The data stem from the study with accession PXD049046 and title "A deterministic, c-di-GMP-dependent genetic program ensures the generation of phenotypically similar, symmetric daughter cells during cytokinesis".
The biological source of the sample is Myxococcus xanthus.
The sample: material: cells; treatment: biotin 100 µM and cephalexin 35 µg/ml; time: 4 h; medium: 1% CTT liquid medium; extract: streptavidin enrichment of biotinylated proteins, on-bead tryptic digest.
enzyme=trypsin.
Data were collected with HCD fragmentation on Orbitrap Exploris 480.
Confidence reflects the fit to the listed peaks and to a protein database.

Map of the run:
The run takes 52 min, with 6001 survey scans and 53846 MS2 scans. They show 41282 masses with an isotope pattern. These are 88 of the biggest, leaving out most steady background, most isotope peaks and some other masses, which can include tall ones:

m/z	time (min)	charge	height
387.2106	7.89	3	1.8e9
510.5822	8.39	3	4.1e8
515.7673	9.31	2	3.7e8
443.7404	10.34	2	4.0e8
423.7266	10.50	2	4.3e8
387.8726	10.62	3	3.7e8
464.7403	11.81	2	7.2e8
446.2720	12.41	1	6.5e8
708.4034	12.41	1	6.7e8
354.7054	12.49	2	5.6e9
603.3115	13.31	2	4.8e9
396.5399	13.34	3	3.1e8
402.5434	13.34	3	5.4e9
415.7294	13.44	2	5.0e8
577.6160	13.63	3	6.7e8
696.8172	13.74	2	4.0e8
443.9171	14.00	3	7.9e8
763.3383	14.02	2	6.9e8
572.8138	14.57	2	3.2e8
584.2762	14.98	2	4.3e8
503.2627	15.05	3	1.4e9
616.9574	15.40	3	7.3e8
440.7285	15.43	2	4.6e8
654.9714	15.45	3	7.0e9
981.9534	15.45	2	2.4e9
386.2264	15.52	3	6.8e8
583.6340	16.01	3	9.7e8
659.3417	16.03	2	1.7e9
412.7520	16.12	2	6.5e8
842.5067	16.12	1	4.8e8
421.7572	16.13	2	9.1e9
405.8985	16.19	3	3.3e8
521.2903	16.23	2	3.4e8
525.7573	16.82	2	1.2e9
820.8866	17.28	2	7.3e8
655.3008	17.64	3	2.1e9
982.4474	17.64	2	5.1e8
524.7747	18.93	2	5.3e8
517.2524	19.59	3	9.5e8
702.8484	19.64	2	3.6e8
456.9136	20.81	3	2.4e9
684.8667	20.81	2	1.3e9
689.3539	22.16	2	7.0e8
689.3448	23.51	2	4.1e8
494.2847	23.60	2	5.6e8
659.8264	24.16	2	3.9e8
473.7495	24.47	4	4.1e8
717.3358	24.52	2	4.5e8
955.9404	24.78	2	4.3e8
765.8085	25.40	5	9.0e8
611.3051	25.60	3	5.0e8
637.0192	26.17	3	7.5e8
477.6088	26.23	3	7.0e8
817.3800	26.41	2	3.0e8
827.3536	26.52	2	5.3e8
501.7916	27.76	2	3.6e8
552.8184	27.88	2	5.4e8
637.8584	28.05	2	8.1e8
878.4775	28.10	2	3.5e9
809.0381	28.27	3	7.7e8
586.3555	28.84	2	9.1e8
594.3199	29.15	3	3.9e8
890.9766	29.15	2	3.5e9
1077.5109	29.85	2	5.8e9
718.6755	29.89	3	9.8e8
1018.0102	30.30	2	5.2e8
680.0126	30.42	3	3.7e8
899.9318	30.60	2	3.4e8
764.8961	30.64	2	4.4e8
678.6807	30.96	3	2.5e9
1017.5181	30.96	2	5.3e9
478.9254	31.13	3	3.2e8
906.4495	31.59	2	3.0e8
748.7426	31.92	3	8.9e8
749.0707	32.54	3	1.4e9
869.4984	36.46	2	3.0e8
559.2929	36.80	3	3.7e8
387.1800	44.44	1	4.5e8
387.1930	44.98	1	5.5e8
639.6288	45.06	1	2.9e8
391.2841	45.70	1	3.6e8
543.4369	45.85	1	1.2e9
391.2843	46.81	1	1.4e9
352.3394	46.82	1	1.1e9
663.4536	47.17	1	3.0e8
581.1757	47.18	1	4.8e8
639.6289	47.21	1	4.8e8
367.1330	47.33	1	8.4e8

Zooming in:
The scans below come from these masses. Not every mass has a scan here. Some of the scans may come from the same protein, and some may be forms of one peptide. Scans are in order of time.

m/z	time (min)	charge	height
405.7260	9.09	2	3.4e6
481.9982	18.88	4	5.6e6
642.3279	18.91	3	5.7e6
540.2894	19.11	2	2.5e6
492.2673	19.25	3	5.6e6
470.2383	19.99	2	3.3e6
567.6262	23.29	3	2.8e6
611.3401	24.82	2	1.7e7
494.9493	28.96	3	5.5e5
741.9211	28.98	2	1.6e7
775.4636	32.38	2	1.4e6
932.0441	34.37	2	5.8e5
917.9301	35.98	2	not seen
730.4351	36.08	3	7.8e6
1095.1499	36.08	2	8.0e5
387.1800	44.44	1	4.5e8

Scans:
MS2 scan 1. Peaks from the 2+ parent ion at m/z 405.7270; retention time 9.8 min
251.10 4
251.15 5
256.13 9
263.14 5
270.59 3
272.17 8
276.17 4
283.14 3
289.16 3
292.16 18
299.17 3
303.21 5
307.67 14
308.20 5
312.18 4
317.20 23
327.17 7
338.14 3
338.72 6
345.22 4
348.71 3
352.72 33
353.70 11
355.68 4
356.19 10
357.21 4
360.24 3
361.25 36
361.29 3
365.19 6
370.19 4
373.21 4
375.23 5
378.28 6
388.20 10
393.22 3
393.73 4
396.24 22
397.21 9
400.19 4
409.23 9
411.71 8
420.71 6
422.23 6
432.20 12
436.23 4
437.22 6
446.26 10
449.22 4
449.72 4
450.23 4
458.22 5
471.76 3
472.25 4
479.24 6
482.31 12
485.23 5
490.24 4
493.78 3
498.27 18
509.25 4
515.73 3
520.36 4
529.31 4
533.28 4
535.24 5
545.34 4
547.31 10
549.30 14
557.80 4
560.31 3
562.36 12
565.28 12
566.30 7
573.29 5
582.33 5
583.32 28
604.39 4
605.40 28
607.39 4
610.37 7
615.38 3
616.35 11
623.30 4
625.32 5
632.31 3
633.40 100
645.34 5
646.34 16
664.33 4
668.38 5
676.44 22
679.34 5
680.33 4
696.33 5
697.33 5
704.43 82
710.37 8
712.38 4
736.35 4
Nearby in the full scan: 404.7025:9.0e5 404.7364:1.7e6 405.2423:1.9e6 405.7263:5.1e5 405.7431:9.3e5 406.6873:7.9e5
Peaks accounted for: y3 +EVK at 375.23, y4 +A at 446.26, y5 +H at 583.32, y5++ at 292.16, y6++ +L at 348.71, b3 +NLH at 365.19, b4 +A at 436.23, b5++ +E at 283.14, b6 +V at 664.33, y3-H2O at 357.21, y5-NH3 at 566.30, b6-H2O at 646.34, precursor-NH3++ at 397.21
Peptide call: NLHAEVK (0.90)
From: Uncharacterized protein (MXAN_4024, Q1D570)

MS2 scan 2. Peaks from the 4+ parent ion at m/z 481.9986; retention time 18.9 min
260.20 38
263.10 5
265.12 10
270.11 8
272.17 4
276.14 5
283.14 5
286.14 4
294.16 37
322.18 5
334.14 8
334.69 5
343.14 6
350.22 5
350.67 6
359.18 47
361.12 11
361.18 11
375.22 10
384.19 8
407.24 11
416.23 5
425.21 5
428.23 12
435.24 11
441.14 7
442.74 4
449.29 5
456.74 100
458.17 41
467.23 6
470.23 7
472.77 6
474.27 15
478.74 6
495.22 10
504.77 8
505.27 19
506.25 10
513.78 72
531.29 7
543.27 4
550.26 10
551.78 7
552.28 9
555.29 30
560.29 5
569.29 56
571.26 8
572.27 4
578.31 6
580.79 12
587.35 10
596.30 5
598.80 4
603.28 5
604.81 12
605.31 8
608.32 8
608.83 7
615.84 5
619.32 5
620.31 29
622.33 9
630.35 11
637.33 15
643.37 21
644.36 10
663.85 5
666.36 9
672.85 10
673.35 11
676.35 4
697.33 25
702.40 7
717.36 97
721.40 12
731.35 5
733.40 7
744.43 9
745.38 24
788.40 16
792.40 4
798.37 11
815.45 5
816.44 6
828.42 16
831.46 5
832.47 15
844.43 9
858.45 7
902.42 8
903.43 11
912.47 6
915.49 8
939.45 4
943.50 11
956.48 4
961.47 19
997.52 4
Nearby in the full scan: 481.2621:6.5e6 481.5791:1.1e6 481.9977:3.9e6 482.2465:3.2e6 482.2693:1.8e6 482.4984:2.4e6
Peaks accounted for: y2 +LK at 260.20, y3 +D at 375.22, y5 +NM at 620.31, y6 +P at 717.36, y6++ at 359.18, y7 +A at 788.40, b3 +GHV at 294.16, b4 +I at 407.24, b6 +VH at 643.37, b8++ +PD at 428.23, b9 +G at 912.47, b9++ at 456.74, b10++ +P at 505.27, b11++ +Q at 569.29, b12++ +A at 604.81, y5-NH3 at 603.28, y6-NH3++ at 350.67, b11-H2O++ at 560.29, b12-NH3++ at 596.30, internal-PDG at 270.11, internal-GPQ at 283.14, internal-PNM at 343.14, internal-HVI at 350.22, internal-NMD at 361.12, internal-HVIV at 449.29, internal-PNMD at 458.17, internal-PDGPQ at 495.22, internal-PNMDL at 571.26
Peptide call: GHVIVHPDGPQAPNMDLK (0.99)
From: Biosynthetic arginine decarboxylase (speA, Q1D8R4)
Further peaks fit a co-eluting peptide: LTGEKETVLLADR, 3+, precursor 482.27. Ions: y3 at 361.18, y4 at 474.27, y5 at 587.35, b8 at 858.45

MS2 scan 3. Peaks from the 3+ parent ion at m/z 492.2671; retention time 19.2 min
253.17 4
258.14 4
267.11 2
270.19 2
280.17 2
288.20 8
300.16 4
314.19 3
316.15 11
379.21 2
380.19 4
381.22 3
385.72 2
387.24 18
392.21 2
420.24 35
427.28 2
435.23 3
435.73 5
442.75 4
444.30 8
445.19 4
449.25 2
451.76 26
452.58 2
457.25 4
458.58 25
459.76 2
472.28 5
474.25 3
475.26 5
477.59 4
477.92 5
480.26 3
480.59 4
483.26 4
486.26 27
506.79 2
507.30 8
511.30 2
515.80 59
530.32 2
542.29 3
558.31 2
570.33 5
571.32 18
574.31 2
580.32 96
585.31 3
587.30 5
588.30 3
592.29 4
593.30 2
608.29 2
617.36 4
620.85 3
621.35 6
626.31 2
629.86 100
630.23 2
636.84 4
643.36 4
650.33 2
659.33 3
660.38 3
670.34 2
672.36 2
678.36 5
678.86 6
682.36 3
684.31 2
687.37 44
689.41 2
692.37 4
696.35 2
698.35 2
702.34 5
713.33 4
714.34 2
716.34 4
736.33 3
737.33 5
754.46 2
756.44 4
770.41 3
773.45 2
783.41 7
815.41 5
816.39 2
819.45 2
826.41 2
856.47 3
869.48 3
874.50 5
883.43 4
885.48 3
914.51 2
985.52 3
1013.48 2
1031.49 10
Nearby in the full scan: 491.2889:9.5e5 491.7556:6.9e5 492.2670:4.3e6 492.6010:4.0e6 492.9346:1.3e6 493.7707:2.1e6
Peaks accounted for: y3 +LRR at 444.30, y4++ +D at 280.17, y5 +T at 660.38, y6++ +L at 387.24, y7++ +E at 451.76, y8++ +K at 515.80, y9++ +E at 580.32, y10++ +V at 629.86, y10+++ at 420.24, y11++ +D at 687.37, y11+++ at 458.58, b3 +TDV at 316.15, b4 +E at 445.19, b6 +KE at 702.34, b7 +L at 815.41, b9 +TD at 1031.49, y2-NH3 at 314.19, y3-NH3 at 427.28, y6-NH3 at 756.44, y7-NH3 at 885.48, y7-H2O++ at 442.75, y8-H2O++ at 506.79, y8-NH3++ at 507.30, y9-H2O++ at 571.32, y10-H2O++ at 620.85, y10-NH3++ at 621.35, y11-H2O++ at 678.36, y11-NH3++ at 678.86, b6-H2O at 684.31, b9-H2O at 1013.48, precursor-H2O+++ at 486.26, internal-EK at 258.14
Peptide call: TDVEKELTDLRR (0.99)
From: Uncharacterized protein (MXAN_4024, Q1D570)

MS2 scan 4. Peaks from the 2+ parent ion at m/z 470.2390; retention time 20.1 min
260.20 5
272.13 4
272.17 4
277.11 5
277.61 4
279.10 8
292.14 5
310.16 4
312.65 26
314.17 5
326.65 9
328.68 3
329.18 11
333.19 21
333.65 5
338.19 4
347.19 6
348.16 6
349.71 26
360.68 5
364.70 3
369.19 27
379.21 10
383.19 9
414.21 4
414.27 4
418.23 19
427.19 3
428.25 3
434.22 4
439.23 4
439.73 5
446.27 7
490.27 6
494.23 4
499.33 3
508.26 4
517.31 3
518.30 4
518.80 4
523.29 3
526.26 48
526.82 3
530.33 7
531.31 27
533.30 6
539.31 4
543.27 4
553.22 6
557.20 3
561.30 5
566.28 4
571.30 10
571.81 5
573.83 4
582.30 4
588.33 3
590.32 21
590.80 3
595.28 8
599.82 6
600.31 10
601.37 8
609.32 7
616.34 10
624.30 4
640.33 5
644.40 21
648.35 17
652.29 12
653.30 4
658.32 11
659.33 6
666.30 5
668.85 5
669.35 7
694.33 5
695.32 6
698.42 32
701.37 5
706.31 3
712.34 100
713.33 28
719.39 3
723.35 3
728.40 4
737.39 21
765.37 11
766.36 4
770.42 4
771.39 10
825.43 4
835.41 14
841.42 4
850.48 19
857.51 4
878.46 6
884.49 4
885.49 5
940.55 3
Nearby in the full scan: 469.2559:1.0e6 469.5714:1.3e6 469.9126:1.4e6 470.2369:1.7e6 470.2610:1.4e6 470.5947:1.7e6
Peaks accounted for: y2 +YR at 338.19, y3 +T at 439.23, y4 +S at 526.26, y5 +W at 712.34, y6 +L at 825.43, b3 +NLW at 414.21, b6 +STY at 765.37, y5-H2O at 694.33, y5-NH3 at 695.32, y5-NH3++ at 348.16
Peptide call: NLWSTYR (0.99)
From: Biosynthetic arginine decarboxylase (speA, Q1D8R4)

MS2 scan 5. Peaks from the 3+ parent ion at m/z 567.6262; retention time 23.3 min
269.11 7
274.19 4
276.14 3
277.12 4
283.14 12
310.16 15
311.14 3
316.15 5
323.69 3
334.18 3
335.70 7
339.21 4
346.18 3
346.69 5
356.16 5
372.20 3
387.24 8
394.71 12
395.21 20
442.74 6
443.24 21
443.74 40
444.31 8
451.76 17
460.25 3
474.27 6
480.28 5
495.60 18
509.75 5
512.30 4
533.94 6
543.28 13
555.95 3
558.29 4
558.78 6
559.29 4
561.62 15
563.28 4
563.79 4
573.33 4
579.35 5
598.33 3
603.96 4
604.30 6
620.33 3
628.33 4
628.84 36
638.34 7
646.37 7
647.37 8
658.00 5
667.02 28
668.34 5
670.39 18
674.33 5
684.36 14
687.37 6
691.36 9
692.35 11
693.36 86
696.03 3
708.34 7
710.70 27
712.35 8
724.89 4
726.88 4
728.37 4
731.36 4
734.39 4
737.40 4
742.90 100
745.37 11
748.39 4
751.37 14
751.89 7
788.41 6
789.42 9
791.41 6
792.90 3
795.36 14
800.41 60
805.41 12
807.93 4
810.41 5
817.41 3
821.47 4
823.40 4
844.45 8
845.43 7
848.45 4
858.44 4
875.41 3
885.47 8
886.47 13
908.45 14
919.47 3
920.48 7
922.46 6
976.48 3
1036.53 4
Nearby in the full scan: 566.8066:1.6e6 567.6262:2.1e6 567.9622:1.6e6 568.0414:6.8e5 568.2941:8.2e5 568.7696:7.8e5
Compared with scan 3, the neutral mass is about 226.08 Da heavier. The peaks in common include scan 3's b3, y3, y6++ and y7++. Moved by the same mass, divided by the ion's charge: scan 3's y8++ to 628.84, y9++ to 693.36, y10++ to 742.90, y10+++ to 495.60, y11++ to 800.41.
Peaks accounted for: y3 +LRR at 444.31, y6++ +LTD at 387.24, y7++ +E at 451.76, y8++ +K[Biotin] at 628.84, y9++ +E at 693.36, y10++ +V at 742.90, y10+++ at 495.60, y11++ +D at 800.41, y11+++ at 533.94, b3 +TDV at 316.15, y7-NH3 at 885.47, y7-NH3++ at 443.24, y8-NH3++ at 620.33, y9-H2O++ at 684.36, y10-NH3++ at 734.39, y11-H2O++ at 791.41, precursor-H2O+++ at 561.62
Peptide call: TDVEK[Biotin]ELTDLRR (0.90)
From: Uncharacterized protein (MXAN_4024, Q1D570)

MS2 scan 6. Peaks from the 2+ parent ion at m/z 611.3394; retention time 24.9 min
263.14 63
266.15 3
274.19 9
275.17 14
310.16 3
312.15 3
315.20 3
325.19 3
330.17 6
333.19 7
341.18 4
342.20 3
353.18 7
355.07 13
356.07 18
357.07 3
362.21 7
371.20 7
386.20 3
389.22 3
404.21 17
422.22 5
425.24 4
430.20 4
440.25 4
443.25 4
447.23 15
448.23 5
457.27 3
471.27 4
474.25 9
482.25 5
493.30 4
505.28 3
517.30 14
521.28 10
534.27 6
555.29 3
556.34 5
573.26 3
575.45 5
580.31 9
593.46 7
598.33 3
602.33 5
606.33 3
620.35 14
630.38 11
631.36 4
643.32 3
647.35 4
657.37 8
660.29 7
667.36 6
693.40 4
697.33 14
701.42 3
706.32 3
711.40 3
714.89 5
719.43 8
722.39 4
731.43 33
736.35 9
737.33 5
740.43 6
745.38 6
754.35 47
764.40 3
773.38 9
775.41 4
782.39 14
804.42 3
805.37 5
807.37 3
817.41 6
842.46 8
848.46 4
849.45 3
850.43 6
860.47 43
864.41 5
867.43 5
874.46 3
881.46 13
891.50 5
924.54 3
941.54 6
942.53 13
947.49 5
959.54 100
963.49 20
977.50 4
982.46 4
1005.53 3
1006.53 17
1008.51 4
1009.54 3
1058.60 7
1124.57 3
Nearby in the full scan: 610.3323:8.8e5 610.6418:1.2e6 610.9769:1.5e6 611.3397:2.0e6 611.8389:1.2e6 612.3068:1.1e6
Peaks accounted for: y3 +AGK at 275.17, y4 +E at 404.21, y5 +I at 517.30, y6 +L at 630.38, y7 +T at 731.43, y8 +E at 860.47, y9 +V at 959.54, y10 +V at 1058.60, b2 +YV at 263.14, b3 +V at 362.21, y4-H2O at 386.20, y8-H2O at 842.46, y9-H2O at 941.54, y9-NH3 at 942.53, y9-H2O++ at 471.27, precursor-H2O++ at 602.33, internal-VET-H2O at 312.15, internal-VET at 330.17, internal-VETL at 443.25
Peptide call: YVVETLIEAGK (0.99)
From: Biosynthetic arginine decarboxylase (speA, Q1D8R4)
Further peaks fit a co-eluting peptide: LNGHVVVEDLGSYNGTR, 3+, precursor 610.64. Ions: y3 at 333.19, b4 at 422.22, y4 at 447.23, b5 at 521.28, b6 at 620.35, y6 at 697.33, y7 at 754.35, b8 at 848.46, y8 at 867.43, b9 at 963.49, y9 at 982.46

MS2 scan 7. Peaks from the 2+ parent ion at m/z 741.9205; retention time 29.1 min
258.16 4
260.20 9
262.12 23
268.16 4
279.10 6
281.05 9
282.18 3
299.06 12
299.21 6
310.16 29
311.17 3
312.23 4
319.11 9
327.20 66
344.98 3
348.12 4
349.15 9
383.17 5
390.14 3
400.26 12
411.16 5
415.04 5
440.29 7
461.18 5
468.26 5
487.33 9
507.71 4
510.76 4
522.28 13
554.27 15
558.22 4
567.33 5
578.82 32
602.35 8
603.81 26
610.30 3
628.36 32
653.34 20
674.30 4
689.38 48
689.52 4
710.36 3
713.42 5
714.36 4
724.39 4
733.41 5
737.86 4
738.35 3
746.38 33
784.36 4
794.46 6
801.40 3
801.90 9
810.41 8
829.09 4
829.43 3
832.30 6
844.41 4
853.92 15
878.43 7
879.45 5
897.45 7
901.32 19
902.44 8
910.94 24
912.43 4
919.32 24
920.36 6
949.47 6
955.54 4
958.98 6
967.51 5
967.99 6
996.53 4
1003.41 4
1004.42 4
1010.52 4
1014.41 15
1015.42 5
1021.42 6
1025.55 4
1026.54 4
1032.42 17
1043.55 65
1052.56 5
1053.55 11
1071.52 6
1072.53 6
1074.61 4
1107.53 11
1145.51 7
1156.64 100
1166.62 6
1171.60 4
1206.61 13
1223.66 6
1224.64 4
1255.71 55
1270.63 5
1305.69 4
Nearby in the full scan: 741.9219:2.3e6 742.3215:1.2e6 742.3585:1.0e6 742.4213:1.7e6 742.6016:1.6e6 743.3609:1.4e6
Peaks accounted for: y2 +LK at 260.20, y4 +NL at 487.33, y5 +D at 602.35, y6 +S at 689.38, y7 +K[Biotin] at 1043.55, y7++ at 522.28, y8 +I at 1156.64, y8++ at 578.82, y9 +V at 1255.71, y9++ at 628.36, b3 +NLV at 327.20, b4 +I at 440.29, b5 +K[Biotin] at 794.46, b7 +SD at 996.53, b9 +NL at 1223.66, y7-H2O at 1025.55, y7-NH3 at 1026.54, b9-NH3 at 1206.61, b9-NH3++ at 603.81, a3 at 299.21, precursor-NH3++ at 733.41, internal-IK[Biotin] at 468.26, internal-VIK[Biotin] at 567.33
Peptide call: NLVIK[Biotin]SDNLLK (0.90)
From: Uncharacterized protein (MXAN_4024, Q1D570)

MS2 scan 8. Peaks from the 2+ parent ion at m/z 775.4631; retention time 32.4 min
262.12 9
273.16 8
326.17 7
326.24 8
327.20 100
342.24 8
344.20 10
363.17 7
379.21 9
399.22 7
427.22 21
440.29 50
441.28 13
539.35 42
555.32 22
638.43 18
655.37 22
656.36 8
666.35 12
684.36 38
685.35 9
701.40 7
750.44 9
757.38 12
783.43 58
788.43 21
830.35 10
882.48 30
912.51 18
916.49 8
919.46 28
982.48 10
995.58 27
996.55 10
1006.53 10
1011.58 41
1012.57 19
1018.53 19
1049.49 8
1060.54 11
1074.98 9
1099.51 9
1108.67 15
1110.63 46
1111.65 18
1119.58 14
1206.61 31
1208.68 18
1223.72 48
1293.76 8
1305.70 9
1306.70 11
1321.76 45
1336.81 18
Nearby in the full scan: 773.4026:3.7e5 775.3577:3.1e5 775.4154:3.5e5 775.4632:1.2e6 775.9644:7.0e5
Peaks accounted for: y3 +LPL at 342.24, y6 +PSE at 655.37, y8 +EK at 912.51, y9 +V at 1011.58, y10 +V at 1110.63, y11 +L at 1223.72, y12 +I at 1336.81, b3 +NVI at 327.20, b4 +L at 440.29, b5 +V at 539.35, b6 +V at 638.43, b11 at 1208.68, b12 +L at 1321.76, b7-NH3 at 750.44, b13-NH3++ at 701.40, internal-VIL at 326.24, internal-PSEL at 427.22
Peptide call: NVILVVEKPSELPL (0.99)
From: Biosynthetic arginine decarboxylase (speA, Q1D8R4)

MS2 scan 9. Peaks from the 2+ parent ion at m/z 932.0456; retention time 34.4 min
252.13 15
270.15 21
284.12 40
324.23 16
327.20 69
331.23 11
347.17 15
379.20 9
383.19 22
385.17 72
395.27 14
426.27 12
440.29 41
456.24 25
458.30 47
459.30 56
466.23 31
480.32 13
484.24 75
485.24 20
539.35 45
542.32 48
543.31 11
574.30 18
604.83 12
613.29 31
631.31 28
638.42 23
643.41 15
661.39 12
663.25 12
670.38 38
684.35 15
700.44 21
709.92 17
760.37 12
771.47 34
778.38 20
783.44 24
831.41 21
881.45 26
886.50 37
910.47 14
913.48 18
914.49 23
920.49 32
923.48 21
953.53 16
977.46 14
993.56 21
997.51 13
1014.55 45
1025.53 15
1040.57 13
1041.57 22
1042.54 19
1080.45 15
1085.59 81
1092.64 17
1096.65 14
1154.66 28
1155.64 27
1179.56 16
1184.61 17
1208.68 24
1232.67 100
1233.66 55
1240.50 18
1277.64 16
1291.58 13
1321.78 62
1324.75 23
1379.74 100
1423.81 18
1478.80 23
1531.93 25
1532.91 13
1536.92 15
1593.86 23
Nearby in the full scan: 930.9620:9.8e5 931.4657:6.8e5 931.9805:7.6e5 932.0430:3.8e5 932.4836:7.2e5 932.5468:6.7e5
Relative to scan 8, this peptide measures about 313.16 Da heavier. The peaks in common include that scan's b3, b4, b5, b6, b11 and b12. Moved by the same mass: that scan's y9 to 1324.75 (y12 here), y10 to 1423.81 (y13 here), y11 to 1536.92 (y14 here).
Peaks accounted for: y5 at 542.32, y12 at 1324.75, y13 +V at 1423.81, y14 +L at 1536.92, b3 +NVI at 327.20, b4 +L at 440.29, b5 +V at 539.35, b6 +V at 638.42, b11 at 1208.68, b12 +L at 1321.78, b12++ at 661.39, b13++ +P at 709.92, b14 +L at 1531.93, y11-NH3++ at 604.83
Peptide call: NVILVVEKPSELPLIAE (0.99)
From: Biosynthetic arginine decarboxylase (speA, Q1D8R4)

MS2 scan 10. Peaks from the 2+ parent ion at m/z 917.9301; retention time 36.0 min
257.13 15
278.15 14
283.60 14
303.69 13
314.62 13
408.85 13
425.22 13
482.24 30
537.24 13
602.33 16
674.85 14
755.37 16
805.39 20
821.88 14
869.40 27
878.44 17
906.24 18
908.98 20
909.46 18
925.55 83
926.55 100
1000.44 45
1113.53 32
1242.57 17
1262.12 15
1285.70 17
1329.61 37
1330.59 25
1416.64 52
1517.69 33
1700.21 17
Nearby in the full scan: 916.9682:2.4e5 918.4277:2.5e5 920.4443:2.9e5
Peaks accounted for: y2 +MK at 278.15, y3 +F at 425.22, y4 +G at 482.24, y6 +C[Carbamidomethyl]I at 755.37, y7 +N at 869.40, y8 +M at 1000.44, y9 +L at 1113.53, y10 +E at 1242.57, y11 +S at 1329.61, y12 +S at 1416.64, y13 +T at 1517.69
Peptide call: FGLTSSELMNC[Carbamidomethyl]IGFMK (0.99)
From: Biosynthetic arginine decarboxylase (speA, Q1D8R4)

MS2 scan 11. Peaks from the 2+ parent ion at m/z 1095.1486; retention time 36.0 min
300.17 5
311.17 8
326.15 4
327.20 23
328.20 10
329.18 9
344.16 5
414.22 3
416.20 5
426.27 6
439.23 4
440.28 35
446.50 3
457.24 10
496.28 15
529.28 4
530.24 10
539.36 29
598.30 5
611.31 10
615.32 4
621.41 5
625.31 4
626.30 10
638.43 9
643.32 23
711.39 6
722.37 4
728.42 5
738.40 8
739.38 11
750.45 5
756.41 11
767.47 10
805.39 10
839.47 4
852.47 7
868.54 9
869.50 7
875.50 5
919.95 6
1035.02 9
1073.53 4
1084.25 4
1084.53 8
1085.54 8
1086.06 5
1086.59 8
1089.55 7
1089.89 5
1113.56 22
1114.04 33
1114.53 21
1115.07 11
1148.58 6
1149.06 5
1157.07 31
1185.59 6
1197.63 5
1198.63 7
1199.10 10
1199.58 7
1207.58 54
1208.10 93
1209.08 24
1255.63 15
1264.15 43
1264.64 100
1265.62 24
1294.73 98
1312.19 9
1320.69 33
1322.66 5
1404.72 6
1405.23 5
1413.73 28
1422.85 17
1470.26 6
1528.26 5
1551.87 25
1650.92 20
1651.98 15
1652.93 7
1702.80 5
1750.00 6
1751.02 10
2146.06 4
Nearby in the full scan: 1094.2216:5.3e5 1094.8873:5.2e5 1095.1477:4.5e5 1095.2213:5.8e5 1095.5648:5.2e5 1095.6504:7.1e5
Compared with scan 9, the neutral mass is about 326.21 Da heavier. Recurring here: that scan's b3, b4, b5 and b6. Moved by the same mass: scan 9's y5 to 868.54 (y8 here), y12 to 1650.92 (y15 here), y13 to 1750.00 (y16 here).
Peaks accounted for: y8 at 868.54, y12 at 1294.73, y13 +K at 1422.85, y14 +E at 1551.87, y15 +V at 1650.92, y16 +V at 1750.00, y16++ at 875.50, b3 +NVI at 327.20, b4 +L at 440.28, b5 +V at 539.36, b6 +V at 638.43, b7 +E at 767.47, y3-NH3 at 328.20, y4-NH3 at 457.24, b6-NH3 at 621.41, b7-NH3 at 750.45
Peptide call: NVILVVEKPSELPLIAEVAR (0.90)
From: Biosynthetic arginine decarboxylase (speA, Q1D8R4)

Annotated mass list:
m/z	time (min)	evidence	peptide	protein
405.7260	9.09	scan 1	NLHAEVK	Uncharacterized protein (Q1D570)
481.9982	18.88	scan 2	GHVIVHPDGPQAPNMDLK	speA
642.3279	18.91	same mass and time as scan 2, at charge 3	GHVIVHPDGPQAPNMDLK	speA
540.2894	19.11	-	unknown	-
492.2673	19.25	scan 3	TDVEKELTDLRR	Uncharacterized protein (Q1D570)
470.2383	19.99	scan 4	NLWSTYR	speA
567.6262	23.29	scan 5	TDVEK[Biotin]ELTDLRR	Uncharacterized protein (Q1D570)
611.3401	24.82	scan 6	YVVETLIEAGK	speA
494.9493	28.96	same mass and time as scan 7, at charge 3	NLVIK[Biotin]SDNLLK	Uncharacterized protein (Q1D570)
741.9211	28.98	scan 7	NLVIK[Biotin]SDNLLK	Uncharacterized protein (Q1D570)
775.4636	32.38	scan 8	NVILVVEKPSELPL	speA
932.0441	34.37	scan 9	NVILVVEKPSELPLIAE	speA
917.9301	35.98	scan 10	FGLTSSELMNC[Carbamidomethyl]IGFMK	speA
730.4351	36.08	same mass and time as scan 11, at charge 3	NVILVVEKPSELPLIAEVAR	speA
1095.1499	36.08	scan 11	NVILVVEKPSELPLIAEVAR	speA
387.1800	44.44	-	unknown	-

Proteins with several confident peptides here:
- Scans 1, 3, 5 and 7: 3 peptides of Uncharacterized protein (MXAN_4024, Q1D570). These scans cover residues 22-33 and 40-57 of its 328 residues.
- Scans 2, 4, 6, 8, 9, 10 and 11: 7 peptides of Biosynthetic arginine decarboxylase (speA, Q1D8R4). These scans cover residues 55-72, 132-142, 193-212, 244-259 and 402-408 of its 696 residues.